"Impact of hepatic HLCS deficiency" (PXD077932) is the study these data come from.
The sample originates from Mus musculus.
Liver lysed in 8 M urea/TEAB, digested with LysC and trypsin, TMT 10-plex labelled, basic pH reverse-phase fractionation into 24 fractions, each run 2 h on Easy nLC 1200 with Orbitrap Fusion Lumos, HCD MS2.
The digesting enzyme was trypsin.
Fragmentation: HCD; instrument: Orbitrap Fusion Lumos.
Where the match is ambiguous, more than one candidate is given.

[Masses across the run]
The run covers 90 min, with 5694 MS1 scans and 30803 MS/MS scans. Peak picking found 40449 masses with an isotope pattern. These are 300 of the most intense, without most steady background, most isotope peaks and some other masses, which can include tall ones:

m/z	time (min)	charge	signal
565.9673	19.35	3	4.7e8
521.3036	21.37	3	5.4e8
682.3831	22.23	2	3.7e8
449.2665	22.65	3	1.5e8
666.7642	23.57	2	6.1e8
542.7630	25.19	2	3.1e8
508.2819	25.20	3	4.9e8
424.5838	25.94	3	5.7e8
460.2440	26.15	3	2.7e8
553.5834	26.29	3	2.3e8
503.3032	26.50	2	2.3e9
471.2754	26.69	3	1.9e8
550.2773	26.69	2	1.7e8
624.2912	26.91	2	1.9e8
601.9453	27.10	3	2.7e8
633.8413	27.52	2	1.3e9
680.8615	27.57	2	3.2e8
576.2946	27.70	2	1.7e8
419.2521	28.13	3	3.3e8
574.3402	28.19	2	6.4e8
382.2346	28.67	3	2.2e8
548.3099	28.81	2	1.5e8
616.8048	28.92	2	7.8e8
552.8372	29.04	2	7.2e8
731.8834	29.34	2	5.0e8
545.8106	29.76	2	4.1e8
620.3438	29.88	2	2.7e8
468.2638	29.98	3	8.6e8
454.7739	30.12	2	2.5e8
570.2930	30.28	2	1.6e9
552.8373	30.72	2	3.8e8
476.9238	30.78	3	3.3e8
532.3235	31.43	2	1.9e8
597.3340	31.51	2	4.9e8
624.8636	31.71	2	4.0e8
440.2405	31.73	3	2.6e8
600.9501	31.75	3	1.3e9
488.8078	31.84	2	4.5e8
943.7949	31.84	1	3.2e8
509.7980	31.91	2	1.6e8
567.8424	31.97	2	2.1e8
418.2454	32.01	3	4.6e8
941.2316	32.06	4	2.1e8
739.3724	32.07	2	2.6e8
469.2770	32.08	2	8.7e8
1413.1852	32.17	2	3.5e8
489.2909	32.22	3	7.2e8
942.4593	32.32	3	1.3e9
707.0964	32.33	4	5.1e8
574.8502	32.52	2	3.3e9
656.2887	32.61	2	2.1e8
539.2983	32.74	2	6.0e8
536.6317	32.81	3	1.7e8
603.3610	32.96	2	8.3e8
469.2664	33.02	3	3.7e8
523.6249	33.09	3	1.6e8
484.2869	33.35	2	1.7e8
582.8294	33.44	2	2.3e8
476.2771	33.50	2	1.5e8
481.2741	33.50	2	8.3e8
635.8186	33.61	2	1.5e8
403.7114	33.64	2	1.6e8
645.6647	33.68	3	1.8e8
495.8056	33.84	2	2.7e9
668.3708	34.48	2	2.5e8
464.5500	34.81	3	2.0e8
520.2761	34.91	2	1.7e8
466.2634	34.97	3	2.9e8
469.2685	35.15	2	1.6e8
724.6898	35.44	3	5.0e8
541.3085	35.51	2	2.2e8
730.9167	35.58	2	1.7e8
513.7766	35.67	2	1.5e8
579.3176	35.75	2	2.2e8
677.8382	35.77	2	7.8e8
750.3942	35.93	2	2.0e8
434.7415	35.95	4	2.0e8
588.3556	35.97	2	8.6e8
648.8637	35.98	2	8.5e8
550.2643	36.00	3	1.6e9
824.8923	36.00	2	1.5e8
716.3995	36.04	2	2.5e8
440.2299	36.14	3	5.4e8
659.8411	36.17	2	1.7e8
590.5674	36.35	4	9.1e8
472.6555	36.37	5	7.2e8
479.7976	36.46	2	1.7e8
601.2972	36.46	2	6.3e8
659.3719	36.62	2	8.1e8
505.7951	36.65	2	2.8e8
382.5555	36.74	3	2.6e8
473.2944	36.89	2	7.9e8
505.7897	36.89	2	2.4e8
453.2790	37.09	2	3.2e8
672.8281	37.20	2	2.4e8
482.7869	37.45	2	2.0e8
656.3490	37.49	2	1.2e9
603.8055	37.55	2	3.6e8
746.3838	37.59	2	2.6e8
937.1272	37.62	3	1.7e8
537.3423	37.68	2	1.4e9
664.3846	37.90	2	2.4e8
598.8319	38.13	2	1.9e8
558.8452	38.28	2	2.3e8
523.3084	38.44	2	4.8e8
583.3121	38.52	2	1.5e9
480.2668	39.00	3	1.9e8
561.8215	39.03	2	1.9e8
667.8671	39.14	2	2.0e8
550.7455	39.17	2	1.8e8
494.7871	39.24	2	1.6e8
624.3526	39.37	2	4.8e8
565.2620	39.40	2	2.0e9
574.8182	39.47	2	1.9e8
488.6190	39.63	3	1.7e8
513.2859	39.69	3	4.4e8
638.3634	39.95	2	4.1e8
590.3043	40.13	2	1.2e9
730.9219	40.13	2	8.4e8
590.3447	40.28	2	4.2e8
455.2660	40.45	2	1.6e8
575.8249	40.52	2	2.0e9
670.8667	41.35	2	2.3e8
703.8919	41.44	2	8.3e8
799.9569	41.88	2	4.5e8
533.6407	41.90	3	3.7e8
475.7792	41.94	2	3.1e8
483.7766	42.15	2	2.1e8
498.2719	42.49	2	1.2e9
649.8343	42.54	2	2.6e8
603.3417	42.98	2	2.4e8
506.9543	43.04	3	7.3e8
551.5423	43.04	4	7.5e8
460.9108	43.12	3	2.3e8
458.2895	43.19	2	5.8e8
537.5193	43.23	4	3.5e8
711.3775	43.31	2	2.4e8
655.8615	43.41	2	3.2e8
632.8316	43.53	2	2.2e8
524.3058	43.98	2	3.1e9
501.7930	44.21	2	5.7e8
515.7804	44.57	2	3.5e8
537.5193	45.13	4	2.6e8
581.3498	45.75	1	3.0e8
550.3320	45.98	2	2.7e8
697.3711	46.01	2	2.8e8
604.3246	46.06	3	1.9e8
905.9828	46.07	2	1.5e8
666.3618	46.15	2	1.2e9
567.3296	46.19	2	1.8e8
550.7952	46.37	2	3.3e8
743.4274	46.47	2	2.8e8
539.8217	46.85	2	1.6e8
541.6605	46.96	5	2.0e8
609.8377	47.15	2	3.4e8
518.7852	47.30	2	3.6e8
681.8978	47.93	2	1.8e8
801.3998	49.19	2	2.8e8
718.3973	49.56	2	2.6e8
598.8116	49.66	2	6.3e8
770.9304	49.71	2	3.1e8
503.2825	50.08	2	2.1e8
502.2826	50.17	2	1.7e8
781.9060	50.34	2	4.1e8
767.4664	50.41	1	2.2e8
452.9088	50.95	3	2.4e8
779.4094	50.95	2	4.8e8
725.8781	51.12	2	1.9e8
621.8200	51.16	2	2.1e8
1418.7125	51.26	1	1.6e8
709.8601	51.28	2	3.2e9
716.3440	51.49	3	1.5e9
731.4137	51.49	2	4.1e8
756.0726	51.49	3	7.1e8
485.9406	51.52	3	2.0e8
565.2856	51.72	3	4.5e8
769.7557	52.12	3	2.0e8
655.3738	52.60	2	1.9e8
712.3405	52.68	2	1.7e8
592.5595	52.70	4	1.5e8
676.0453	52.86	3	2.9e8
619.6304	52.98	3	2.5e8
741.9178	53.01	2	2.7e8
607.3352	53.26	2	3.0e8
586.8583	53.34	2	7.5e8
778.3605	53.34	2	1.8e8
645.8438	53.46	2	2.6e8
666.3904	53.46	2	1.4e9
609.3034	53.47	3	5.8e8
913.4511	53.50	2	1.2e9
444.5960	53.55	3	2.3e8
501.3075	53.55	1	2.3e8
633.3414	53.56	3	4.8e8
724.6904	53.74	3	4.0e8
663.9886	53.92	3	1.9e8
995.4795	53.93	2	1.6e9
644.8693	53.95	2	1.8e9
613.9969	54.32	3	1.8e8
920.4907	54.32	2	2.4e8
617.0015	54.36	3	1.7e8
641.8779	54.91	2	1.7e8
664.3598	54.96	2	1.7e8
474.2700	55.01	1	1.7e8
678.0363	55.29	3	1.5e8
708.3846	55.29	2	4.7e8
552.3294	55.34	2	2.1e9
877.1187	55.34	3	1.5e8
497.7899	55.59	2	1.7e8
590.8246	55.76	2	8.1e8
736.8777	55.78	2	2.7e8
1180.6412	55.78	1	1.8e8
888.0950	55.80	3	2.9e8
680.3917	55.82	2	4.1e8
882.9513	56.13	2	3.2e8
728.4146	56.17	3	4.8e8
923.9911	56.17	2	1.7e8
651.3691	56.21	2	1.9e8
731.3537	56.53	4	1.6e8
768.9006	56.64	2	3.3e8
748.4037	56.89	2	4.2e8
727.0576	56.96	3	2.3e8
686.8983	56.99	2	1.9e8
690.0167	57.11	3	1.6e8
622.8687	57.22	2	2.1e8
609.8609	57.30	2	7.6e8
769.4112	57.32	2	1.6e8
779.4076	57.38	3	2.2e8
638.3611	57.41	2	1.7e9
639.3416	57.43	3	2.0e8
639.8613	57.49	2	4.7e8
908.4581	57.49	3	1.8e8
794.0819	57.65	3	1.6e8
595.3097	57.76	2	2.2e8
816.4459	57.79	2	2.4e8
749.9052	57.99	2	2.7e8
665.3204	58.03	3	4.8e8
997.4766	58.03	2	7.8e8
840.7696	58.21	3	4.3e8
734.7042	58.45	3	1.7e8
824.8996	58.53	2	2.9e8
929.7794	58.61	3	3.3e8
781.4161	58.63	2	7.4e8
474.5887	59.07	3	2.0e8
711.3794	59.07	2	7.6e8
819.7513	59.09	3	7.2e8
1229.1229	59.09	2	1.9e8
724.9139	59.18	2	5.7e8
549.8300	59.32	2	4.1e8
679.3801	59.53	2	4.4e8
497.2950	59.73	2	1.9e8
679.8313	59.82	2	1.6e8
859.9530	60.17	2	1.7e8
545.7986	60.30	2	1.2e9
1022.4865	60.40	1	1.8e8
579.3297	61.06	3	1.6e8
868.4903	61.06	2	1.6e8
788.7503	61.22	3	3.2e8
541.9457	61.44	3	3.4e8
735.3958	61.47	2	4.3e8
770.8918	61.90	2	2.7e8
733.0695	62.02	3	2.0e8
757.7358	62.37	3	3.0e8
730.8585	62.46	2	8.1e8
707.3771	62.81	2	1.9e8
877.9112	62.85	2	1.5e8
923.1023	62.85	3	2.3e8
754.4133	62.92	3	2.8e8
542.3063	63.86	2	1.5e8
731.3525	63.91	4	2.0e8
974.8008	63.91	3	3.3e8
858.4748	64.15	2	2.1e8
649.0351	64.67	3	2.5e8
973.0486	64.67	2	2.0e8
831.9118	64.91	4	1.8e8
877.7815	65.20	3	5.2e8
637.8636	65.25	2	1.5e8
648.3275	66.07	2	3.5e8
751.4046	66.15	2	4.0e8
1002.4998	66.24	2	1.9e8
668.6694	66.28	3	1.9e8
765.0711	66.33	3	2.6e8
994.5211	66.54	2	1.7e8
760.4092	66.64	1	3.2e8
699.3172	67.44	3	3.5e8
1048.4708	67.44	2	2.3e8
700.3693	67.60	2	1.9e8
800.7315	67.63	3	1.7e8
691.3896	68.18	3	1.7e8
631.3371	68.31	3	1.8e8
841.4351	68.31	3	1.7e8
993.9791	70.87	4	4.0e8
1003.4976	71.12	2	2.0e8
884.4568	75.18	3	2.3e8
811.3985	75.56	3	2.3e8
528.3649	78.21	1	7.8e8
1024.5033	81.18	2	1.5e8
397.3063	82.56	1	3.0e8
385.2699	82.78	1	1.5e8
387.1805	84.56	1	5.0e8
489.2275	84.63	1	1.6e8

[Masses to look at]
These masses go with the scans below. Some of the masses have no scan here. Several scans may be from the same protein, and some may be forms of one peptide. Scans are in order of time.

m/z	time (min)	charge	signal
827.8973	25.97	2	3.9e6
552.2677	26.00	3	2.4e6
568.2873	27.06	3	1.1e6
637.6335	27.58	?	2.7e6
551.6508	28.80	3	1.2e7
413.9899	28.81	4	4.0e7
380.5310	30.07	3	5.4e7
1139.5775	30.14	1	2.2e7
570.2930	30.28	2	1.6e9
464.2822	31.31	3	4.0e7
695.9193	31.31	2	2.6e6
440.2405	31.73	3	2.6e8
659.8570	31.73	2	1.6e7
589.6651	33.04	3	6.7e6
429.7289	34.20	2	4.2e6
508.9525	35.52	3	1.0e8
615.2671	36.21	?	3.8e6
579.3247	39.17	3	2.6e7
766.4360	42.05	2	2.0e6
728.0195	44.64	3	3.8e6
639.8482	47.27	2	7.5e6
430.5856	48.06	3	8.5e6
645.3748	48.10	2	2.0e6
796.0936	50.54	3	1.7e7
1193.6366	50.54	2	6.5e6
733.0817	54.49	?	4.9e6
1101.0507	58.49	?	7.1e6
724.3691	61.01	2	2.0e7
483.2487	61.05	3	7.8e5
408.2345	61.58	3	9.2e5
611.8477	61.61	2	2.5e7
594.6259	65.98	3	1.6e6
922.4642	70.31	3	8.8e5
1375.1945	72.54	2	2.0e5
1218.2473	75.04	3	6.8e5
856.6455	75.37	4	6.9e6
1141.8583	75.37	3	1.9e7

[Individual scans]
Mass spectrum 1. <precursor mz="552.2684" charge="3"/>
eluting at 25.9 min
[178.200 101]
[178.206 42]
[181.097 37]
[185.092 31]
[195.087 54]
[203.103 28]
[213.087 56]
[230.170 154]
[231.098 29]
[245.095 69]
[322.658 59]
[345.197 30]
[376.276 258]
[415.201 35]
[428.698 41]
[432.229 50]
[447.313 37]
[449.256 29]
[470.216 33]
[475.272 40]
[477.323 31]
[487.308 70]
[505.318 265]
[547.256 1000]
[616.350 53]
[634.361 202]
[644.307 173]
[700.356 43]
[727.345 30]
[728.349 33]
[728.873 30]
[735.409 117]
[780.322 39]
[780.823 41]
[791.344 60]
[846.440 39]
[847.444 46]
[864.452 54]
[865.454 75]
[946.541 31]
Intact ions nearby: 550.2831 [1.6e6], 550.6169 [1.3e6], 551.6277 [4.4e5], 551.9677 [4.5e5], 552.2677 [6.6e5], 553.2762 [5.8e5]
Peptide candidates:
#1 (+229.16)-DSDPM(+15.99)ETEEK(+229.16) (99%)
Peak labels: b3 547.256 | y2 505.318 | y1 376.276 | y3 634.361 | b4 644.307 | cleaved tag 230.170 | y4 735.409 | y2-H2O 487.308 | internal PM(+15.99) 245.095 | b5 791.344 | internal DP 213.087 | y5 864.452 | y3-H2O 616.350 | b2 432.229 | y5-H2O 846.440 | internal DP-CO 185.092 | b5-CH4SO 727.345 | b1 345.197 | internal ET 231.098 | internal ET-CO 203.103

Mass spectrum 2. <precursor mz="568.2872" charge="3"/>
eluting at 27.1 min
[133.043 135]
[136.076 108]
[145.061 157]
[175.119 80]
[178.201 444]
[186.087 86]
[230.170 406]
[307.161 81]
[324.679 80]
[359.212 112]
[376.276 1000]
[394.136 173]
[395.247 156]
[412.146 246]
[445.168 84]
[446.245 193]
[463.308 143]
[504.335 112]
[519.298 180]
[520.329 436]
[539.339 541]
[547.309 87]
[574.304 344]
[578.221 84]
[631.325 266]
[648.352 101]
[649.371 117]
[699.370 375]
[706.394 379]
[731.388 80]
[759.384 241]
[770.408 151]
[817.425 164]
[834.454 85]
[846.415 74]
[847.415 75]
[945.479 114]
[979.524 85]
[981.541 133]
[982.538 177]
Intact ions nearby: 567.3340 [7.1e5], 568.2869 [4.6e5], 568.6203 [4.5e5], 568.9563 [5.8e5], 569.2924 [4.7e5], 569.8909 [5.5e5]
Peptide candidates:
#1 (+229.16)-ESQGQSSAC(+57.02)YK(+229.16) (99%)
Peak labels: y1 376.276 | y2 539.339 | cleaved tag 230.170 | y3 699.370 | b3 574.304 | b4 631.325 | b5 759.384 | b2 446.245 | y4 770.408 | imm C(cam) 133.043 | b1 359.212 | imm Y 136.076 | internal QG 186.087 | a5 731.388 | b6 iso1 847.415 | b6 846.415

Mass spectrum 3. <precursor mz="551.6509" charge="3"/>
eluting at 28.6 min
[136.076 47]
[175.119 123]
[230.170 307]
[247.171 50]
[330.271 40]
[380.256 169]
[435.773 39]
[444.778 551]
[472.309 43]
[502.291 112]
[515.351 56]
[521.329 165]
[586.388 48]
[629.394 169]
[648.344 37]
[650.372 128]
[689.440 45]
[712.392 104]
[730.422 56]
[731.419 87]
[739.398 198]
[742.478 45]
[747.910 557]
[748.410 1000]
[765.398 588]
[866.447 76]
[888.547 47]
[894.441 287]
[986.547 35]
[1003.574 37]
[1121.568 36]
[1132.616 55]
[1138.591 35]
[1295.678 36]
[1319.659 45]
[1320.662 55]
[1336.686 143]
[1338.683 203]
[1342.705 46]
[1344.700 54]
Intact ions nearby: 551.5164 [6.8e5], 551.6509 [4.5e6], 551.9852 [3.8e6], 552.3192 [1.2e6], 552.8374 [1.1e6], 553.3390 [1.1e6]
Peptide candidates:
#1 K(+229.16)YEDEINK(+229.16)R (70%)
#2 (+229.16)-KYEDEINK(+229.16)R (25%)
Too few site-determining ions to place the modification firmly.
Peak labels (top candidate): b4 765.398 | y5²⁺ 444.778 | cleaved tag 230.170 | b5 894.441 | y4²⁺ 380.256 | y3-NH3 629.394 | b2 521.329 | b3 650.372 | y1 175.119 | y6²⁺ 502.291 | a5 866.447 | y2-NH3 515.351 | y7 1132.616 | y5 888.547 | imm Y 136.076 | y4-NH3 742.478 | internal NK(+229.16) 472.309 | a1 330.271 | y5-H2O²⁺ 435.773 | y8²⁺ 648.344 | y6 1003.574 | y8 1295.678 | b7 1121.568 | y6-NH3 986.547

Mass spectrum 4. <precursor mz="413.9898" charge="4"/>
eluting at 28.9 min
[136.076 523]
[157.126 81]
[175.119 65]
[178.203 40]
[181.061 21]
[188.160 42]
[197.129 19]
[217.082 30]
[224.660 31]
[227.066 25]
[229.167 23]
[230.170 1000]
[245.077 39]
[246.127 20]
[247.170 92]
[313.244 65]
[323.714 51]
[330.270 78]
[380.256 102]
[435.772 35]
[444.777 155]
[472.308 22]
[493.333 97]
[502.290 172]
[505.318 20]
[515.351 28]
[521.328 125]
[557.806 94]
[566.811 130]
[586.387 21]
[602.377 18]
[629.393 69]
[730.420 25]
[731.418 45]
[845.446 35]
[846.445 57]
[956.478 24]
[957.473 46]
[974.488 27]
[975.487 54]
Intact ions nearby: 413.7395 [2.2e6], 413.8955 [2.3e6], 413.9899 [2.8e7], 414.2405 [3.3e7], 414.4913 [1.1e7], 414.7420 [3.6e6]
Peptide candidates:
#1 K(+229.16)YEDEINK(+229.16)R (98%)
Peak labels: cleaved tag 230.170 | imm Y 136.076 | y6²⁺ 502.290 | y5²⁺ 444.777 | y7²⁺ 566.811 | b2 521.328 | y4²⁺ 380.256 | a2 493.333 | y7-H2O²⁺ 557.806 | a1 330.270 | y3-NH3 629.393 | y1 175.119 | y3²⁺ 323.714 | internal ED 245.077 | y5-H2O²⁺ 435.772 | internal ED-CO 217.082 | y2-NH3 515.351 | internal ED-H2O 227.066 | internal NK(+229.16) 472.308

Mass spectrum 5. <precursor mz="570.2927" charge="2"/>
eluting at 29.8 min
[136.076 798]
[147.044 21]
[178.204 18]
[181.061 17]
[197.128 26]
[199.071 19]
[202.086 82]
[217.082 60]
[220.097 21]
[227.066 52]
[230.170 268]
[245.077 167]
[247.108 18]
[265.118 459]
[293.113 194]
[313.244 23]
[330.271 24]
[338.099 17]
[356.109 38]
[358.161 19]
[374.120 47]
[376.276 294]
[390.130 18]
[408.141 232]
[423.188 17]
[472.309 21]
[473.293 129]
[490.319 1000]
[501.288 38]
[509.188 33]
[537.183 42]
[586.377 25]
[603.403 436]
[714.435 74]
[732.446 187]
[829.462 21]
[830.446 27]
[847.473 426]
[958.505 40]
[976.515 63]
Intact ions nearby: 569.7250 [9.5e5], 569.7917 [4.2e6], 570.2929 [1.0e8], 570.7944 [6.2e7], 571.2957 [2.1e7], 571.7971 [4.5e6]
Peptide candidates:
#1 YEDEINK(+229.16) (99%)
Peak labels: y2 490.319 | imm Y 136.076 | a2 265.118 | y3 603.403 | y5 847.473 | y1 376.276 | cleaved tag 230.170 | b3 408.141 | b2 293.113 | y4 732.446 | internal ED 245.077 | y2-NH3 473.293 | y4-H2O 714.435 | y6 976.515 | internal ED-CO 217.082 | internal ED-H2O 227.066 | internal EDE 374.120 | b4 537.183 | y6-H2O 958.505 | internal EDE-H2O 356.109 | a4 509.188 | y5-NH3 830.446 | y3-NH3 586.377 | y2-H2O 472.309 | y5-H2O 829.462 | internal DEI 358.161 | b3-H2O 390.130

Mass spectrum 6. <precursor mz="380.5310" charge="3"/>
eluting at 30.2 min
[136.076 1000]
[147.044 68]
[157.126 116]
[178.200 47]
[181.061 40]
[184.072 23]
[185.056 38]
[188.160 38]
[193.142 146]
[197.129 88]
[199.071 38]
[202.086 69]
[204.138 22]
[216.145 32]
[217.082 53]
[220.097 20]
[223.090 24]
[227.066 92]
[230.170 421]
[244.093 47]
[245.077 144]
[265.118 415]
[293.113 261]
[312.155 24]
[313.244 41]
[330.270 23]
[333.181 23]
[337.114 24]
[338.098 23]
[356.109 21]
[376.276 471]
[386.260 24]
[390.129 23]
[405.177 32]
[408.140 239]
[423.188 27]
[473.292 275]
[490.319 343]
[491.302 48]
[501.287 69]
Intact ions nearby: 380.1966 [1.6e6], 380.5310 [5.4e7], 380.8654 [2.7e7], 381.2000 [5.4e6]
The same neutral mass as scan 5, in a different charge state and at about the same time. The peaks in common include scan 5's b2, b3, y1 and y2.
Peptide candidates:
#1 YEDEINK(+229.16) (90%)
Peak labels: imm Y 136.076 | y1 376.276 | cleaved tag 230.170 | a2 265.118 | y2 490.319 | y2-NH3 473.292 | b2 293.113 | b3 408.140 | internal ED 245.077 | internal ED-H2O 227.066 | internal ED-CO 217.082 | b3-H2O 390.129

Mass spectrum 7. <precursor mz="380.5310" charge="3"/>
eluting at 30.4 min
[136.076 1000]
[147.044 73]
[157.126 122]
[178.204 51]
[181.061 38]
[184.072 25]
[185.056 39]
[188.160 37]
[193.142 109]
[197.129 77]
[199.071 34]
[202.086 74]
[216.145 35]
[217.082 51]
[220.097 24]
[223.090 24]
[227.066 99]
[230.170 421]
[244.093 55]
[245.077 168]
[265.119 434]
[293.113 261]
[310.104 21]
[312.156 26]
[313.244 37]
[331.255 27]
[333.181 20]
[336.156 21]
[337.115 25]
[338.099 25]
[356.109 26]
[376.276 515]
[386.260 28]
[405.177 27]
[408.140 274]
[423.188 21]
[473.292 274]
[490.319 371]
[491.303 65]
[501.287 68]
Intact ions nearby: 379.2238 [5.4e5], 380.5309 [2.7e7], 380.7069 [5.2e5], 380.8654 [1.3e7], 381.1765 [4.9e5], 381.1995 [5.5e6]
The same precursor as scan 6 and at about the same time. Shared peaks include that scan's b2, b3, y1 and y2.
Peptide candidates:
#1 YEDEINK(+229.16) (90%)
Peak labels: imm Y 136.076 | y1 376.276 | a2 265.119 | cleaved tag 230.170 | y2 490.319 | y2-NH3 473.292 | b3 408.140 | b2 293.113 | internal ED 245.077 | internal ED-H2O 227.066 | internal ED-CO 217.082

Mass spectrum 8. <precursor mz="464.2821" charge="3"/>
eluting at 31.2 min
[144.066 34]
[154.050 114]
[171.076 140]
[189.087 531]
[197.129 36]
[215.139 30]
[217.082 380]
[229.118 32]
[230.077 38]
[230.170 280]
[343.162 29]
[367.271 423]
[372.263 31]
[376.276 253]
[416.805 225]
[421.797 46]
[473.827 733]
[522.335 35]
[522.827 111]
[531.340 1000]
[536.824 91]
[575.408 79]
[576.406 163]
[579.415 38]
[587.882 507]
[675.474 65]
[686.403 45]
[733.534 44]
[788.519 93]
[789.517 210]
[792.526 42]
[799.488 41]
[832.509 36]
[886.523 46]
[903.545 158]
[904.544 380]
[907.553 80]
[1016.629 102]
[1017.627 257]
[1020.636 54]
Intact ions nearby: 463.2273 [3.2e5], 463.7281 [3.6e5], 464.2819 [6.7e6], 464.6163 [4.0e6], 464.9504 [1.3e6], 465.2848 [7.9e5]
Peptide candidates:
#1 SEIDNVK(+229.16)K(+229.16) (99%)
Peak labels: y5²⁺ 531.340 | y4²⁺ 473.827 | a2 189.087 | y6²⁺ 587.882 | y2²⁺ 367.271 | b2 217.082 | cleaved tag 230.170 | y1 376.276 | y3²⁺ 416.805 | y5-NH3²⁺ 522.827 | internal DNVK(+229.16) 686.403 | y2 733.534 | internal DN 230.077 | y5-H2O²⁺ 522.335 | internal ID 229.118 | internal IDN 343.162

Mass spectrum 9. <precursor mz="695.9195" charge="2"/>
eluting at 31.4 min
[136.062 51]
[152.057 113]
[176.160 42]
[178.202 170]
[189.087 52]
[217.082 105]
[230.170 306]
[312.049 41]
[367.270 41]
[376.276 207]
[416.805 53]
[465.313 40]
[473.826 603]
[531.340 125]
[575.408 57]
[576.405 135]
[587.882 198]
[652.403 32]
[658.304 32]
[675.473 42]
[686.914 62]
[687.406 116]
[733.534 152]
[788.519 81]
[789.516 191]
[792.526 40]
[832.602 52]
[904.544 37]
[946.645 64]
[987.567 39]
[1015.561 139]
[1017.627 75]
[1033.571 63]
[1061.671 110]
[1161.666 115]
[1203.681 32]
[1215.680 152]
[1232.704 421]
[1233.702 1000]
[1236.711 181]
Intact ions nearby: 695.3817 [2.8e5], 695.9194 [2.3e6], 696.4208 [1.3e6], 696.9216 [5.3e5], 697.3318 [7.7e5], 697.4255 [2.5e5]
Same neutral mass as scan 8, in a different charge state and at about the same time. Shared peaks include that scan's b2, y1, y2, y4²⁺, y5²⁺ and y6²⁺.
Peptide candidates:
#1 SEIDNVK(+229.16)K(+229.16) (99%)
Peak labels: y4²⁺ 473.826 | cleaved tag 230.170 | y1 376.276 | y6²⁺ 587.882 | y2 733.534 | b7 1015.561 | y5²⁺ 531.340 | precursor-NH3²⁺ 687.406 | y5 1061.671 | b2 217.082 | y4 946.645 | precursor-H2O²⁺ 686.914 | a2 189.087 | y3 832.602 | y4-NH3²⁺ 465.313 | a7 987.567 | b6 658.304 | y7²⁺ 652.403

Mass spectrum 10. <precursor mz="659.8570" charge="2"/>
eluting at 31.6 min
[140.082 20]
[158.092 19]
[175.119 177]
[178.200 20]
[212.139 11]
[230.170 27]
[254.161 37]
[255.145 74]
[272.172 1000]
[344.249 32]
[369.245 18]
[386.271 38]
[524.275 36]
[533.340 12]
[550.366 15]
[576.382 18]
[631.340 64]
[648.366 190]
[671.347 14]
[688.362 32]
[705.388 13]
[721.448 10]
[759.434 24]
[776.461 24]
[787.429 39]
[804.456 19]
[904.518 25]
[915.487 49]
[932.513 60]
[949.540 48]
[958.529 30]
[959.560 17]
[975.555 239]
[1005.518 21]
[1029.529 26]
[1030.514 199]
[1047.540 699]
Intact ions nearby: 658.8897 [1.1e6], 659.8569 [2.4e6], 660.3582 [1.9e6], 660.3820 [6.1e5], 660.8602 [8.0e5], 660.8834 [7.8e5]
Peptide candidates:
#1 (+229.16)-RFDGVQDPR (99%)
Peak labels: y2 272.172 | b7 1047.540 | b7-NH3 1030.514 | b3 648.366 | y1 175.119 | y2-NH3 255.145 | b3-NH3 631.340 | b6 932.513 | b6-NH3 915.487 | b5-NH3 787.429 | b1 386.271 | y2-H2O 254.161 | b7²⁺ 524.275 | b4-NH3 688.362 | cleaved tag 230.170 | b7-H2O 1029.529 | a6 904.518 | a5 776.461 | y1-NH3 158.092 | b5 804.456 | y6 671.347 | b4 705.388 | b2 533.340

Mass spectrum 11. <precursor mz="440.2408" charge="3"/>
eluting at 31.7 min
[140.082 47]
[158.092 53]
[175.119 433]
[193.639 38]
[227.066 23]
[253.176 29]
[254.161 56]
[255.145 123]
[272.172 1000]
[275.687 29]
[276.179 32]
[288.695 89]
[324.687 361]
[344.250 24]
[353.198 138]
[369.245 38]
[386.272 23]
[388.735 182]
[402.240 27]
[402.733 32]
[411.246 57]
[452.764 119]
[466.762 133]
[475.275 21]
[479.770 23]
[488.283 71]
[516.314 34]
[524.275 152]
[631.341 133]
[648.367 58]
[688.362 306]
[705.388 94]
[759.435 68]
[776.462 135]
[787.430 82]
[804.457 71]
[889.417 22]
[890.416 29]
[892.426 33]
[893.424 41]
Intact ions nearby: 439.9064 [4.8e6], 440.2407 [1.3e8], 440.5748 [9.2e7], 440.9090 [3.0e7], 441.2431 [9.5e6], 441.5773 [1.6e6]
Same neutral mass as scan 10, in a different charge state and at about the same time. Recurring here: scan 10's b1, b3, b4, b5, b7²⁺, y1 and y2.
Peptide candidates:
#1 (+229.16)-RFDGVQDPR (99%)
Peak labels: y2 272.172 | y1 175.119 | b3²⁺ 324.687 | b4-NH3 688.362 | b7²⁺ 524.275 | b4²⁺ 353.198 | a5 776.462 | b3-NH3 631.341 | b6²⁺ 466.762 | y2-NH3 255.145 | b4 705.388 | b5-NH3 787.430 | b5 804.457 | b3 648.367 | y2-H2O 254.161 | y1-NH3 158.092 | b1²⁺ 193.639 | b2-NH3 516.314 | b5²⁺ 402.733 | b1 386.272

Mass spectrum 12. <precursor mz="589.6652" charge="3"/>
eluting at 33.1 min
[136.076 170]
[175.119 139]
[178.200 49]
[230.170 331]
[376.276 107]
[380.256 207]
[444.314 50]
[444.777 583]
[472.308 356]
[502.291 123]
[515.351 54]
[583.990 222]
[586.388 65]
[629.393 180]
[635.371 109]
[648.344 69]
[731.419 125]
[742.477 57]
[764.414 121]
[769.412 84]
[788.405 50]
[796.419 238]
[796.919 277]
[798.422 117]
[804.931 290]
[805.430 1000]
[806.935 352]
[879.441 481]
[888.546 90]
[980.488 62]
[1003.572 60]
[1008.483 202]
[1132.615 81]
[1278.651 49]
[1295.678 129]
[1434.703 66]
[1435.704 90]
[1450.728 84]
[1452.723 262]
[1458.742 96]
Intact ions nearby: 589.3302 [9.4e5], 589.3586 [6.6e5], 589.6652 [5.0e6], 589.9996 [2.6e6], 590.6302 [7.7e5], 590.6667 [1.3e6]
Relative to scan 4, the neutral mass is about 114.04 Da heavier. Recurring here: scan 4's y1, y4²⁺, y5²⁺ and y6²⁺. Shifted by that mass: scan 4's b2 to 635.371 (b3 here).
Peptide candidates:
#1 NK(+229.16)YEDEINK(+229.16)R (99%)
Peak labels: y5²⁺ 444.777 | b5 879.441 | b2 472.308 | cleaved tag 230.170 | precursor-NH3³⁺ 583.990 | y4²⁺ 380.256 | b6 1008.483 | y3-NH3 629.393 | imm Y 136.076 | y1 175.119 | y8 1295.678 | y6²⁺ 502.291 | b4 764.414 | b3 635.371 | y5 888.546 | y7 1132.615 | y8²⁺ 648.344 | a6 980.488 | y6 1003.572 | y4-NH3 742.477 | y2-NH3 515.351 | a2 444.314 | y8-NH3 1278.651

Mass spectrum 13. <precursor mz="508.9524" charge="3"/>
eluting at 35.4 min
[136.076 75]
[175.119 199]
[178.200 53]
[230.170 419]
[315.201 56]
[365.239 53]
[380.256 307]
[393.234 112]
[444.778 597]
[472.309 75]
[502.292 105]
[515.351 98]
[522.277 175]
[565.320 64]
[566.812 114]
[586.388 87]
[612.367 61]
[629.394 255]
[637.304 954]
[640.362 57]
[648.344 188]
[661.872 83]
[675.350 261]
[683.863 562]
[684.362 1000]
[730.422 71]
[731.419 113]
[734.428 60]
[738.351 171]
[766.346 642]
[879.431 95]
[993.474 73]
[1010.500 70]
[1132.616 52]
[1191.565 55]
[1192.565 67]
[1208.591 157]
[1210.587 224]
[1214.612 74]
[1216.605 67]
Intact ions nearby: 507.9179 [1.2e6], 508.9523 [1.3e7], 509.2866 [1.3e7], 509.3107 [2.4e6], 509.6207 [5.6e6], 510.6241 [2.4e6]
Compared with scan 4, this peptide measures about 128.09 Da lighter. The peaks in common include scan 4's y1, y4²⁺, y5²⁺, y6²⁺ and y7²⁺. Moved by the same mass: that scan's b2 to 393.234 (b1 here).
Peptide candidates:
#1 (+229.16)-YEDEINK(+229.16)R (99%)
Peak labels: b3 637.304 | b4 766.346 | y5²⁺ 444.778 | cleaved tag 230.170 | y4²⁺ 380.256 | y3-NH3 629.394 | y1 175.119 | b2 522.277 | a4 738.351 | y7²⁺ 566.812 | b1 393.234 | y6²⁺ 502.292 | y2-NH3 515.351 | b5 879.431 | internal NK(+229.16) 472.309 | imm Y 136.076 | b6 993.474 | y3-NH3²⁺ 315.201 | a1 365.239 | y7 1132.616

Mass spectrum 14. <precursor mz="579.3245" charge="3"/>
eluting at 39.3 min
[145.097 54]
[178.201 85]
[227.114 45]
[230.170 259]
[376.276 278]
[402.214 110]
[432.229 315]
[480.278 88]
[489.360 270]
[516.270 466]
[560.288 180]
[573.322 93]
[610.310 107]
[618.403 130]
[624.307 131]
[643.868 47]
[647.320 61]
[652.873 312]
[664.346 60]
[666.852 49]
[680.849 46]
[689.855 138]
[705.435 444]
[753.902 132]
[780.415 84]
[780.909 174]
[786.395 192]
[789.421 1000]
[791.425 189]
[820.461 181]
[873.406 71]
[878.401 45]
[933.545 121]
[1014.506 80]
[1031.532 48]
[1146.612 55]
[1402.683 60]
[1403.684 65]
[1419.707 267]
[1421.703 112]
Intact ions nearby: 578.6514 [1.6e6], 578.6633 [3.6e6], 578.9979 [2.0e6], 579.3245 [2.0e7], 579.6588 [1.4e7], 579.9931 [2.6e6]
Peptide candidates:
#1 (+229.16)-SDQSRLDSELK(+229.16) (99%)
Peak labels: b7²⁺ 516.270 | y4 705.435 | b2 432.229 | y9²⁺ 652.873 | y1 376.276 | y2 489.360 | cleaved tag 230.170 | b5-NH3 786.395 | y5 820.461 | b3 560.288 | b9²⁺ 624.307 | y3 618.403 | y6 933.545 | b5²⁺ 402.214 | precursor-H2O³⁺ 573.322 | b7-NH3 1014.506 | b4 647.320 | b7 1031.532 | y9-H2O²⁺ 643.868 | b10²⁺ 680.849

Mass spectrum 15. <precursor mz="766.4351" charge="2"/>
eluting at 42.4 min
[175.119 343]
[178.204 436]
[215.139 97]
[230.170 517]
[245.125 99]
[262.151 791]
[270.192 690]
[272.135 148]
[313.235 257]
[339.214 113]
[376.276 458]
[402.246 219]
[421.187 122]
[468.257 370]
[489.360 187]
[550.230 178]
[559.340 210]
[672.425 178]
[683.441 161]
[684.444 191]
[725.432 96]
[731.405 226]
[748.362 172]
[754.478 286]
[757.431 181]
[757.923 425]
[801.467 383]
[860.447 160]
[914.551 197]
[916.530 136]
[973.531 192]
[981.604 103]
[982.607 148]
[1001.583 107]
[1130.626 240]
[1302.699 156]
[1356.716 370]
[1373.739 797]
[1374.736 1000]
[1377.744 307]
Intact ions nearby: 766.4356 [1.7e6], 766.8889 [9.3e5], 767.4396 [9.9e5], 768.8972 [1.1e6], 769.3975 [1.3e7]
Peptide candidates:
#1 NSK(+229.16)IEISELNR (99%)
Peak labels: cleaved tag 230.170 | precursor-NH3²⁺ 757.923 | b5 801.467 | y1 175.119 | b8 1130.626 | y6 731.405 | y3 402.246 | b3 559.340 | b6 914.551 | y8 973.531 | precursor-H2O²⁺ 757.431 | b4 672.425 | y7 860.447 | y2-NH3 272.135 | b7 1001.583

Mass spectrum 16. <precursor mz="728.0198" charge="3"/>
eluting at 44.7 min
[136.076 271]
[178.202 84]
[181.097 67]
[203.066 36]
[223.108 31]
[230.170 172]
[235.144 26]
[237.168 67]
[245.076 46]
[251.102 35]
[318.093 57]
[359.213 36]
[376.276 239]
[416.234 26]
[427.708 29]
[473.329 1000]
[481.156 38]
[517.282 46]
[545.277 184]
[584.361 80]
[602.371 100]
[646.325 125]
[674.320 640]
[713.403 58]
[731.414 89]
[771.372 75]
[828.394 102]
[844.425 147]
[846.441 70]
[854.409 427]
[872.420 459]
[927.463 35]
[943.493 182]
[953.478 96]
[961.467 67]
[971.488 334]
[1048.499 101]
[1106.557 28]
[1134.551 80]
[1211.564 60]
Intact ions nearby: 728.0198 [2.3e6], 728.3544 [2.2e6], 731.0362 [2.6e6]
Peptide candidates:
#1 (+229.16)-EGEEPTVYSDDEEPK(+229.16) (99%)
Peak labels: y2 473.329 | b4 674.320 | b6 872.420 | b6-H2O 854.409 | b7 971.488 | imm Y 136.076 | y1 376.276 | b3 545.277 | a7 943.493 | cleaved tag 230.170 | a6 844.425 | a4 646.325 | y7 1048.499 | y3 602.371 | b7-H2O 953.478 | y4 731.414 | b8 1134.551 | y3-H2O 584.361 | b5 771.372 | y5 846.441 | y2²⁺ 237.168 | y6 961.467 | y8 1211.564 | y4-H2O 713.403 | internal SDD 318.093 | internal DE 245.076 | a3 517.282 | internal YSDD 481.156 | b1 359.213 | internal SD 203.066 | internal YS 251.102 | internal YS-CO 223.108 | a8 1106.557 | b2 416.234

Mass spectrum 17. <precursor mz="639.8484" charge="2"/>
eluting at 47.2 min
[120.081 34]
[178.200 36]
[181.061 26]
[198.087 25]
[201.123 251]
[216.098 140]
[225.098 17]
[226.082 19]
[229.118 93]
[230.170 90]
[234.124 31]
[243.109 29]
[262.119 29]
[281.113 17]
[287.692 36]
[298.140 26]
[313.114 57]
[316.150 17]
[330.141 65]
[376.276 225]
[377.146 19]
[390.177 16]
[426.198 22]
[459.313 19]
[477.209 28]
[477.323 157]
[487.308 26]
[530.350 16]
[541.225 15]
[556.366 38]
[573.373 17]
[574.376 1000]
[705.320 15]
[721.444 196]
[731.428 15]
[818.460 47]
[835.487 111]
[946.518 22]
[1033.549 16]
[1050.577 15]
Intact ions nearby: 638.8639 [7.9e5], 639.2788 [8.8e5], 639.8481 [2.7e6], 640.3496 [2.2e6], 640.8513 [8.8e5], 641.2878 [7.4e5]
Peptide candidates:
#1 DISQNFPTK(+229.16) (99%)
Peak labels: y3 574.376 | a2 201.123 | y1 376.276 | y4 721.444 | y2 477.323 | internal SQ 216.098 | y5 835.487 | b2 229.118 | cleaved tag 230.170 | internal SQN 330.141 | y5-NH3 818.460 | y3-H2O 556.366 | imm F 120.081 | internal NF-CO 234.124 | internal NF 262.119 | internal QN 243.109 | internal SQNF 477.209 | b3-H2O 298.140 | internal SQ-H2O 198.087 | y6-NH3 946.518 | b4-H2O 426.198 | y2-H2O 459.313 | b3 316.150 | internal QNF 390.177 | y7-NH3 1033.549 | y7 1050.577 | b5-NH3 541.225 | b6 705.320

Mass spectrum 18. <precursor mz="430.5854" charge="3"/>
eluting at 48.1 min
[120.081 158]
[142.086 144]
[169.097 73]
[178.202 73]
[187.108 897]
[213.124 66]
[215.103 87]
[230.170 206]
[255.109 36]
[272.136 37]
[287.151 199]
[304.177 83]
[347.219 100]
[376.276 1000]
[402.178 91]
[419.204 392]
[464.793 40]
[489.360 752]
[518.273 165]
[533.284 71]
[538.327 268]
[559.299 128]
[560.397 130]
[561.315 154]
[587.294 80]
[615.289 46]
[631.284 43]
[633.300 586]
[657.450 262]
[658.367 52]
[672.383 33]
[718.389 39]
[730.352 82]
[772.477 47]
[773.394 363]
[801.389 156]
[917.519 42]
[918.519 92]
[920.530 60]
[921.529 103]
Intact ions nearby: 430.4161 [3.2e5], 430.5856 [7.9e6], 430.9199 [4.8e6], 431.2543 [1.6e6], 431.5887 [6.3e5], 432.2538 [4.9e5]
Peptide candidates:
#1 DVFRDPALK(+229.16) (99%)
Peak labels: y1 376.276 | a2 187.108 | y2 489.360 | b5 633.300 | internal FRD 419.204 | a7 773.394 | y7²⁺ 538.327 | y4 657.450 | cleaved tag 230.170 | b4 518.273 | imm F 120.081 | b7 801.389 | y3 560.397 | b2 215.103 | internal FR 304.177 | b6 730.352 | internal PA 169.097 | y5 772.477 | b5-H2O 615.289 | y6²⁺ 464.793 | internal RD 272.136

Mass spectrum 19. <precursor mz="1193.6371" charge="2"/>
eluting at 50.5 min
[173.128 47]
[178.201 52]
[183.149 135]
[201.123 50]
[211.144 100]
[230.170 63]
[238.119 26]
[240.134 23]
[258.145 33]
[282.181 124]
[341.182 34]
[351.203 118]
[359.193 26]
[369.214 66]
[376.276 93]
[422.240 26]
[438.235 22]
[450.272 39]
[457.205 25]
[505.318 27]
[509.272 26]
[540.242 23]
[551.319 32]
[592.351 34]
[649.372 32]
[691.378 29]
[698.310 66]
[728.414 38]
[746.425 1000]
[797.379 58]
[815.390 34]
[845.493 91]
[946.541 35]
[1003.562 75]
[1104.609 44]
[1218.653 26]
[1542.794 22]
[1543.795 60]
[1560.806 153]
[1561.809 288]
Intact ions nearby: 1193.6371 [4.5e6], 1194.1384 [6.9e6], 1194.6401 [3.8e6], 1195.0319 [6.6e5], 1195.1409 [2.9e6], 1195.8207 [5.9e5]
Peptide candidates:
#1 TVGTPIASVPGSTNTGTVPGSEK(+229.16) (99%)
Peak labels: y5 746.425 | y14 iso1 1561.809 | y14 1560.806 | internal PI-CO 183.149 | internal PIA 282.181 | internal PI 211.144 | y1 376.276 | y6 845.493 | y8 1003.562 | internal GTPI 369.214 | cleaved tag 230.170 | b2 201.123 | a2 173.128 | y9 1104.609 | y5-H2O 728.414 | y7 946.541 | b4-H2O 341.182 | y3 592.351 | b3 258.145 | b6-H2O 551.319 | y4 649.372 | y2 505.318 | b4 359.193 | y10 1218.653 | internal PGSTN 457.205 | b3-H2O 240.134 | b5-H2O 438.235 | y14-H2O 1542.794

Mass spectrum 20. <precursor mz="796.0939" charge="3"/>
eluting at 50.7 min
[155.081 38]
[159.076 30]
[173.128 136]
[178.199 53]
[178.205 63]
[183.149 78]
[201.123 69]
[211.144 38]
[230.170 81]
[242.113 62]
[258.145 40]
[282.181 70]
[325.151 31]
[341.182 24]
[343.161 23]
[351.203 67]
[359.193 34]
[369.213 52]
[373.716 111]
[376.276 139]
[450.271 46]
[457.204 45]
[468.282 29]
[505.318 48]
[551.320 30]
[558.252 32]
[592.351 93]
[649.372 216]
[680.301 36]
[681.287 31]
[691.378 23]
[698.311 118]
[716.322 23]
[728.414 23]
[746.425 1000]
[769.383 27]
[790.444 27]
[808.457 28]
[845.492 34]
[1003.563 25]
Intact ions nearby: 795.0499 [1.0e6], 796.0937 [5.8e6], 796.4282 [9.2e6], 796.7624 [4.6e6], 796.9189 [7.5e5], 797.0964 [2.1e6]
Same neutral mass as scan 19, in a different charge state and at about the same time. The peaks in common include that scan's b4, y1, y2, y3, y4, y5, y6 and y8.
Peptide candidates:
#1 TVGTPIASVPGSTNTGTVPGSEK(+229.16) (90%)
Peak labels: y5 746.425 | y4 649.372 | y1 376.276 | a2 173.128 | y5²⁺ 373.716 | y3 592.351 | cleaved tag 230.170 | internal PI-CO 183.149 | internal PIA 282.181 | b2 201.123 | internal PGS 242.113 | internal GTPI 369.213 | y2 505.318 | internal PGSTN 457.204 | b3 258.145 | internal PG 155.081 | internal PI 211.144 | y6 845.492 | b4 359.193 | internal PGSTNT 558.252 | internal GT 159.076 | b6-H2O 551.320 | internal PIASV 468.282 | b9-H2O 808.457 | y8 1003.563 | b4-H2O 341.182 | internal PGST 343.161 | y5-H2O 728.414

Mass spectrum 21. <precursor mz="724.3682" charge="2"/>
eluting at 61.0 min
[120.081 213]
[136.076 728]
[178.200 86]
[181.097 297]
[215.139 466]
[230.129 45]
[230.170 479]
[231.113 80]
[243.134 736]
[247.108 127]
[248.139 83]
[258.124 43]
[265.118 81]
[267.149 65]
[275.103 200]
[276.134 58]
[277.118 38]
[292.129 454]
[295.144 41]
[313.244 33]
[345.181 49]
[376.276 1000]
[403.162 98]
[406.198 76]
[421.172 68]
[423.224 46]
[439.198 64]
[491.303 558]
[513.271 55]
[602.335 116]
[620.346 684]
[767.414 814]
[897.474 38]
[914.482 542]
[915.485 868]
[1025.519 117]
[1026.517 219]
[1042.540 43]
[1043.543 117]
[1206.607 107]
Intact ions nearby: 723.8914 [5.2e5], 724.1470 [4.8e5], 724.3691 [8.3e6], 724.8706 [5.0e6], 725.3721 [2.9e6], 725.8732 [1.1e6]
Peptide candidates:
#1 IEYQFFEDK(+229.16) (99%)
Peak labels: y1 376.276 | y4 767.414 | b2 243.134 | imm Y 136.076 | y3 620.346 | y2 491.303 | y5 914.482 | cleaved tag 230.170 | a2 215.139 | internal YQ 292.129 | imm F 120.081 | y6-NH3 1025.519 | y3-H2O 602.335 | internal EYQ-H2O 403.162 | internal QF-CO 248.139 | b3 406.198 | internal EYQ 421.172 | internal FF-CO 267.149 | internal YQF 439.198 | internal QF 276.134 | y6 1042.540 | internal FF 295.144 | internal FE 277.118

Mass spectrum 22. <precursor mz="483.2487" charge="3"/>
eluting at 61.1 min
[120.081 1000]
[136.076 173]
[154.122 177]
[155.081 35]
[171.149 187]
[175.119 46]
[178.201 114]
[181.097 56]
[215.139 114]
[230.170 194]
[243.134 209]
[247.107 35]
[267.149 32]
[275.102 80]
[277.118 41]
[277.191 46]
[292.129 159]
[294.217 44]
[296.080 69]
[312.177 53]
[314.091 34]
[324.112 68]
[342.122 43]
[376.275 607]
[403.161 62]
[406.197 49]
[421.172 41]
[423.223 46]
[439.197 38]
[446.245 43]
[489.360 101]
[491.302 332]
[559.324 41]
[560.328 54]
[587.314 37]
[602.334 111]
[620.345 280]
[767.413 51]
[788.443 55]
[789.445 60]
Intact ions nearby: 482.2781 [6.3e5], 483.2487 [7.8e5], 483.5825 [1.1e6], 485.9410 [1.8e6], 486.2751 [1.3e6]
Same neutral mass as scan 21, in a different charge state and at about the same time. Recurring here: that scan's b2, b3, y1, y2, y3 and y4.
Peptide candidates:
#1 IEYQFFEDK(+229.16) (99%)
Peak labels: imm F 120.081 | y1 376.275 | y2 491.302 | y3 620.345 | b2 243.134 | cleaved tag 230.170 | imm Y 136.076 | internal YQ 292.129 | a2 215.139 | y3-H2O 602.334 | internal EYQ-H2O 403.161 | y4 767.413 | b3 406.197 | internal FE 277.118 | internal EYQ 421.172 | internal YQF 439.197

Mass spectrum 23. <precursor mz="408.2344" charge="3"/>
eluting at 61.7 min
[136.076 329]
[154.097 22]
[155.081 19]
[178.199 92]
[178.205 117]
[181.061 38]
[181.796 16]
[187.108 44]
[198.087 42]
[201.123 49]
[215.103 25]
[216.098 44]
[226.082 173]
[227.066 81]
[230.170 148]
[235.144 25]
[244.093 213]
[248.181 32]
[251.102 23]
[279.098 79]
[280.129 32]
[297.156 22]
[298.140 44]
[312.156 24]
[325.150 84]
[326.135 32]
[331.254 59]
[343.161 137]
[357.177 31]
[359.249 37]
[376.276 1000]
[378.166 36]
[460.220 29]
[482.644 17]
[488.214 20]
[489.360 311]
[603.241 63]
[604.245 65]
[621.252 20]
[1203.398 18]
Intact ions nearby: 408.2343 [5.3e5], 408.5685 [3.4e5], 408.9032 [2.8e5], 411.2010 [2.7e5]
Peptide candidates:
#1 QDVYDLLK(+229.16) (99%)
Peak labels: y1 376.276 | imm Y 136.076 | y2 489.360 | b2 244.093 | b2-H2O 226.082 | cleaved tag 230.170 | b3 343.161 | b3-H2O 325.150 | b2-NH3 227.066 | internal YD 279.098 | b5-H2O 603.241 | a2 216.098 | internal DV-CO 187.108 | y1-NH3 359.249 | internal DVY 378.166 | b3-NH3 326.135 | internal DV 215.103 | internal YD-CO 251.102 | b4-H2O 488.214 | b5 621.252

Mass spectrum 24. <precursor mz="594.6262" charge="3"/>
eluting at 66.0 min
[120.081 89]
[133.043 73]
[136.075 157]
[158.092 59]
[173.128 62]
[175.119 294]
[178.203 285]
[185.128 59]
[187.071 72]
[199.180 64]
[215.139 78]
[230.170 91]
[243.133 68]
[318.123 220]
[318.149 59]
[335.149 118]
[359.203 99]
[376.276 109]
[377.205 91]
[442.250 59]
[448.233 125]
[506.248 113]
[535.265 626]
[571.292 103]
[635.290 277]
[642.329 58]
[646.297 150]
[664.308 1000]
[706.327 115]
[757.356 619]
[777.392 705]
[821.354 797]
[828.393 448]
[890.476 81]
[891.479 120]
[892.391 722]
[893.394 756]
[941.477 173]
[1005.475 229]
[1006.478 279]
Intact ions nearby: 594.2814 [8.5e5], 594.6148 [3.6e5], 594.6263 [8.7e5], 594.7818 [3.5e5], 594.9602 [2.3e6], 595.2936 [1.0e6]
Peptide candidates:
#1 (+229.16)-M(+15.99)EEADALIESLC(+57.02)R (99%)
Peak labels: y5 664.308 | b5 821.354 | b6 iso1 893.394 | b6 892.391 | y6 777.392 | y4 535.265 | b5-CH4SO 757.356 | b6-CH4SO 828.393 | y1 175.119 | b7 iso1 1006.478 | b3 635.290 | b7 1005.475 | y2-NH3 318.123 | b7-CH4SO 941.477 | y5-H2O 646.297 | y3 448.233 | y2 335.149 | b4 706.327 | b2 506.248 | b3-CH4SO 571.292 | b1 377.205 | cleaved tag 230.170 | y7 890.476 | internal IE-CO 215.139 | imm C(cam) 133.043 | internal AD 187.071 | internal IE 243.133 | b2-CH4SO 442.250 | y1-NH3 158.092 | internal AL 185.128 | b4-CH4SO 642.329

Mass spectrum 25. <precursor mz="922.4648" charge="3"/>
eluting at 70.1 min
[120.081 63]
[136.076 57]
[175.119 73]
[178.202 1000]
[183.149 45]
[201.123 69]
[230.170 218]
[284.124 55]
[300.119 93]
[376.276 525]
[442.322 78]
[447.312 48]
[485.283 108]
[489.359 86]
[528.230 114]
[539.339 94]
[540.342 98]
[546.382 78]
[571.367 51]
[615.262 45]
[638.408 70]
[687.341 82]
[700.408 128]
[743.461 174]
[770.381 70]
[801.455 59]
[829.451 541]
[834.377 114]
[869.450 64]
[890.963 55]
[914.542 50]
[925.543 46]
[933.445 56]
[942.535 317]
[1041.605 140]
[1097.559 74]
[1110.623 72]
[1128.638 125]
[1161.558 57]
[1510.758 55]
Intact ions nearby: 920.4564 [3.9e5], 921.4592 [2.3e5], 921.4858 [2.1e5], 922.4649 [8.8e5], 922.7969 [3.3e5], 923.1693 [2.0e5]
Peptide candidates:
#1 (+229.16)-LVEEEIVSPSDLDLVM(+15.99)SDGLGM(+15.99)R (90%)
Peak labels: b5 829.451 | b6 942.535 | cleaved tag 230.170 | b7 1041.605 | b4 700.408 | b8 1128.638 | internal PSDLD 528.230 | y8-CH4SO 834.377 | y5-CH4SO 485.283 | internal PSD 300.119 | y7-CH4SO 687.341 | b2 442.322 | y1 175.119 | b8-H2O 1110.623 | a5 801.455 | y11-CH4SO 1161.558 | y9-CH4SO 933.445 | b3 571.367 | a6 914.542

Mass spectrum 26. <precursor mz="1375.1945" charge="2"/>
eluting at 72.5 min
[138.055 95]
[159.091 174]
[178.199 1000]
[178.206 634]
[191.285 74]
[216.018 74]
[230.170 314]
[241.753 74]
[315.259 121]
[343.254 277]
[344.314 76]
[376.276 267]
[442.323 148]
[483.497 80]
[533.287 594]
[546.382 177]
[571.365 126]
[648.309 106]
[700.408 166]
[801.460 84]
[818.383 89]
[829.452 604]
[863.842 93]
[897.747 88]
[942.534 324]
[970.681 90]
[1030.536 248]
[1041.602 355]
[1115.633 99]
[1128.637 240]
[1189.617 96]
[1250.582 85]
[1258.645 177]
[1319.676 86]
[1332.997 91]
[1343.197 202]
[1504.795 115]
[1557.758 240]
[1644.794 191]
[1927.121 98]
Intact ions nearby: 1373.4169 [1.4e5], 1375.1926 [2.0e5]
Against scan 25, the neutral mass is about 16.00 Da lighter. The peaks in common include scan 25's b2, b3, b4, b5, b6, b7 and b8.
Peptide candidates:
#1 (+229.16)-LVEEEIVSPSDLDLVM(+15.99)SDGLGMR (90%)
Peak labels: b5 829.452 | y5 533.287 | b7 1041.602 | b6 942.534 | cleaved tag 230.170 | b1 343.254 | y10-CH4SO 1030.536 | y15-CH4SO 1557.758 | b8 1128.637 | precursor-CH4SO²⁺ 1343.197 | y16-CH4SO 1644.794 | y12-CH4SO 1258.645 | b4 700.408 | b2 442.323 | b3 571.365 | a1 315.259 | y6 648.309 | y8-CH4SO 818.383 | a5 801.460

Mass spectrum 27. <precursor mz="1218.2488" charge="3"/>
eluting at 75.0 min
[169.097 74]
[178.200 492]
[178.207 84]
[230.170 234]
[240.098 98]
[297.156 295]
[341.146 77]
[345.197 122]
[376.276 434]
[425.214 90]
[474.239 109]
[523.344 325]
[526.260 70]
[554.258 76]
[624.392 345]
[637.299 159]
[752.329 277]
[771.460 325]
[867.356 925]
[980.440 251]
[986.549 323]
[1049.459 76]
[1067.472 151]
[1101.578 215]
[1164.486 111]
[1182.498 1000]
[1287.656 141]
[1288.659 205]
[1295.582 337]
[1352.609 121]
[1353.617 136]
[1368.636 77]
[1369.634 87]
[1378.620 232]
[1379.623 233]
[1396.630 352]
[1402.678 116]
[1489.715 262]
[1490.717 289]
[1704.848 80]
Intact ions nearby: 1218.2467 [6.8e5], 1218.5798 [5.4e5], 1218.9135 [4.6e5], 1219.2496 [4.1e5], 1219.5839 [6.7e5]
Peptide candidates:
#1 (+229.16)-DEYDDLSDLTPAQQETLSDWDSQFTFK(+229.16) (99%)
Peak labels: b8 1182.498 | b5 867.356 | y1 376.276 | b10 1396.630 | y3 624.392 | b9 1295.582 | y2 523.344 | y4 771.460 | y6 986.549 | internal PAQ 297.156 | y10 iso1 1490.717 | b4 752.329 | y10 1489.715 | b6 980.440 | cleaved tag 230.170 | b10-H2O iso1 1379.623 | b10-H2O 1378.620 | y7 1101.578 | y8 iso1 1288.659 | b3 637.299 | b7 1067.472 | y8 1287.656 | b1 345.197 | y9 1402.678 | b8-H2O 1164.486 | b2 474.239 | internal PAQQ 425.214 | a10 iso1 1369.634 | a10 1368.636 | b7-H2O 1049.459 | internal PAQQE 554.258 | internal PA 169.097

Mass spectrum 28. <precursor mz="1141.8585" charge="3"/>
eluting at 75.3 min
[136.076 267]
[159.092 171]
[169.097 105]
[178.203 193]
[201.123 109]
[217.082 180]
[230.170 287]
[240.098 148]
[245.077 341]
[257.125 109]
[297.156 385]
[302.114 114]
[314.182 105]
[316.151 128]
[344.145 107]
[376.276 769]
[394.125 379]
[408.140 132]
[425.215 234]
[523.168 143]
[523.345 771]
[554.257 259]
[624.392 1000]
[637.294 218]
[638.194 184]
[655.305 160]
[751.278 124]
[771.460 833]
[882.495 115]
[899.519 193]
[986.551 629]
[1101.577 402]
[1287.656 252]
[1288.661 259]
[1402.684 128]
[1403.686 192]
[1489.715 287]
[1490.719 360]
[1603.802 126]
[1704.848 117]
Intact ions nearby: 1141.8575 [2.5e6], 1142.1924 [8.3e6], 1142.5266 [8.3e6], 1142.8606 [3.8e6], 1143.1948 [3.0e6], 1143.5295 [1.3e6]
Relative to scan 27, the neutral mass is about 229.17 Da lighter. The peaks in common include scan 27's y2, y3, y4, y6, y7, y8, y9 and y10. Moved by the same mass: scan 27's b4 to 523.168, b5 to 638.194, b6 to 751.278.
Peptide candidates:
#1 DEYDDLSDLTPAQQETLSDWDSQFTFK(+229.16) (99%)
Peak labels: y3 624.392 | y4 771.460 | y2 523.345 | y1 376.276 | y6 986.551 | y7 1101.577 | internal PAQ 297.156 | internal YDD 394.125 | y10 iso1 1490.719 | b2 245.077 | cleaved tag 230.170 | y10 1489.715 | imm Y 136.076 | internal PAQQE 554.257 | y8 iso1 1288.661 | y8 1287.656 | internal PAQQ 425.215 | y5 899.519 | y9 iso1 1403.686 | b5 638.194 | a2 217.082 | imm W 159.092 | internal PAQQET 655.305 | b4 523.168 | b3 408.140 | internal DLS 316.151 | y9 1402.684 | b6 751.278 | y5-NH3 882.495 | internal DW 302.114 | internal LS 201.123 | internal QQ 257.125 | internal DDL 344.145 | internal PA 169.097

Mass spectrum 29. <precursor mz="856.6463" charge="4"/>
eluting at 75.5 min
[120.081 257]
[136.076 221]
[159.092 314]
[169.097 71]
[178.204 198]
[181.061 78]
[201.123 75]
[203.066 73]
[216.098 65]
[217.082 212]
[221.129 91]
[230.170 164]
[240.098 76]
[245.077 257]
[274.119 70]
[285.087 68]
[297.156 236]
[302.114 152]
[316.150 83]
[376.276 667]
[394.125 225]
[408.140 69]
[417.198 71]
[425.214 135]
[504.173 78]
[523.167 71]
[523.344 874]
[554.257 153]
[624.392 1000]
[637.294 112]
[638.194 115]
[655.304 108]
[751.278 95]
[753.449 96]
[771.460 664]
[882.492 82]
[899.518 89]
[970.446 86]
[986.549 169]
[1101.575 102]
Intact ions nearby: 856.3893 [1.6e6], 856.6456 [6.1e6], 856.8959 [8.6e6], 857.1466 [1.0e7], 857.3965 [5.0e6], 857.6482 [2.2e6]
Same neutral mass as scan 28, at another charge and at about the same time. The peaks in common include scan 28's b6, y1, y2, y3, y4, y5, y6 and y7.
Peptide candidates:
#1 DEYDDLSDLTPAQQETLSDWDSQFTFK(+229.16) (90%)
Peak labels: y3 624.392 | y2 523.344 | y1 376.276 | y4 771.460 | imm W 159.092 | b2 245.077 | imm F 120.081 | internal PAQ 297.156 | internal YDD 394.125 | imm Y 136.076 | a2 217.082 | y6 986.549 | cleaved tag 230.170 | internal PAQQE 554.257 | internal DW 302.114 | internal PAQQ 425.214 | b5 638.194 | internal PAQQET 655.304 | y7 1101.575 | y4-H2O 753.449 | b6 751.278 | y5 899.518 | internal DLS 316.150 | y5-NH3 882.492 | internal SDWD 504.173 | internal LS 201.123 | internal SD 203.066 | b4 523.167 | internal SDLT 417.198 | internal PA 169.097 | internal DW-CO 274.119 | b3 408.140 | internal SQ 216.098

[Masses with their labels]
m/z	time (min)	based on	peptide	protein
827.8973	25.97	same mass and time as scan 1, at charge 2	(+229.16)-DSDPM(+15.99)ETEEK(+229.16)	Psmd1
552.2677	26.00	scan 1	(+229.16)-DSDPM(+15.99)ETEEK(+229.16)	Psmd1
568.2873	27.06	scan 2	(+229.16)-ESQGQSSAC(+57.02)YK(+229.16)	Selenop
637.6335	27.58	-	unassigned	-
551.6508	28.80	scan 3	K(+229.16)YEDEINK(+229.16)R (site uncertain)	KRT1 of Homo sapiens (or a close relative), a contaminant
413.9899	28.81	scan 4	K(+229.16)YEDEINK(+229.16)R	KRT1 of Homo sapiens (or a close relative), a contaminant
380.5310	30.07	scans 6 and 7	YEDEINK(+229.16)	KRT1 of Homo sapiens (or a close relative), a contaminant
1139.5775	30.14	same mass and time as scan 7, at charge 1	YEDEINK(+229.16)	KRT1 of Homo sapiens (or a close relative), a contaminant
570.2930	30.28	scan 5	YEDEINK(+229.16)	KRT1 of Homo sapiens (or a close relative), a contaminant
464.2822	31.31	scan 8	SEIDNVK(+229.16)K(+229.16)	KRT1 of Homo sapiens (or a close relative), a contaminant
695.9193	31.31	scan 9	SEIDNVK(+229.16)K(+229.16)	KRT1 of Homo sapiens (or a close relative), a contaminant
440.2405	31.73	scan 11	(+229.16)-RFDGVQDPR	Pgrmc1
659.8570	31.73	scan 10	(+229.16)-RFDGVQDPR	Pgrmc1
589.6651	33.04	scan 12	NK(+229.16)YEDEINK(+229.16)R	KRT1 of Homo sapiens (or a close relative), a contaminant
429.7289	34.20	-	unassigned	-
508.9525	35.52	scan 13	(+229.16)-YEDEINK(+229.16)R	KRT1 of Homo sapiens (or a close relative), a contaminant
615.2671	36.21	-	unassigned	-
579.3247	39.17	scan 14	(+229.16)-SDQSRLDSELK(+229.16)	KRT1 of Homo sapiens (or a close relative), a contaminant
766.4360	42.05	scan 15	NSK(+229.16)IEISELNR	KRT1 of Homo sapiens (or a close relative), a contaminant
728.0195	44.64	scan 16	(+229.16)-EGEEPTVYSDDEEPK(+229.16)	Pgrmc1
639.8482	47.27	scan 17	DISQNFPTK(+229.16)	Uggt1
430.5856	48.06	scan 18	DVFRDPALK(+229.16)	Rpl27
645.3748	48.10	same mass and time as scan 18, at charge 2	DVFRDPALK(+229.16)	Rpl27
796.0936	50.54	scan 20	TVGTPIASVPGSTNTGTVPGSEK(+229.16)	Psmd1
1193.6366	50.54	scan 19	TVGTPIASVPGSTNTGTVPGSEK(+229.16)	Psmd1
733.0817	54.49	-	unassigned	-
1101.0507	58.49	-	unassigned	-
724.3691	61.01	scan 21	IEYQFFEDK(+229.16)	Uggt1
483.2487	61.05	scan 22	IEYQFFEDK(+229.16)	Uggt1
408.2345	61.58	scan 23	QDVYDLLK(+229.16)	Psmd1
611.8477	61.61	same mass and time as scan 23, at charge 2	QDVYDLLK(+229.16)	Psmd1
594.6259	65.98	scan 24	(+229.16)-M(+15.99)EEADALIESLC(+57.02)R	Psmd1
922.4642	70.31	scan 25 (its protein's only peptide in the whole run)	(+229.16)-LVEEEIVSPSDLDLVM(+15.99)SDGLGM(+15.99)R	Cryl1 (rests on one peptide)
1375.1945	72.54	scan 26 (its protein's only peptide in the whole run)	(+229.16)-LVEEEIVSPSDLDLVM(+15.99)SDGLGMR	Cryl1 (rests on one peptide)
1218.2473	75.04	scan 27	(+229.16)-DEYDDLSDLTPAQQETLSDWDSQFTFK(+229.16)	Pgrmc1
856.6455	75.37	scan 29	DEYDDLSDLTPAQQETLSDWDSQFTFK(+229.16)	Pgrmc1
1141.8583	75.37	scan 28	DEYDDLSDLTPAQQETLSDWDSQFTFK(+229.16)	Pgrmc1

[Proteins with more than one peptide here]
- Scans 1, 19, 20, 23 and 24: 4 peptides of 26S proteasome non-ATPase regulatory subunit 1 (Psmd1, Q3TXS7). These scans cover residues 270-302, 491-498 and 560-572 of its 953 residues.
- Scans 3, 4, 5, 6, 7, 8, 9, 12, 13, 14 and 15: 7 peptides of Keratin, type II cytoskeletal 1 (KRT1, P04264, Homo sapiens), a common contaminant. These scans cover residues 247-257, 268-277, 393-403 and 410-417 of its 644 residues. 4 of the peptides could also come from a close relative.
- Scans 10, 11, 16, 27, 28 and 29: 3 peptides of Membrane-associated progesterone receptor component 1 (Pgrmc1, O55022). These scans cover residues 80-88, 137-163 and 173-187 of its 195 residues.
- Scans 17, 21 and 22: 2 peptides of UDP-glucose:glycoprotein glucosyltransferase 1 (Uggt1, Q6P5E4). These scans cover residues 348-356 and 964-972 of its 1551 residues.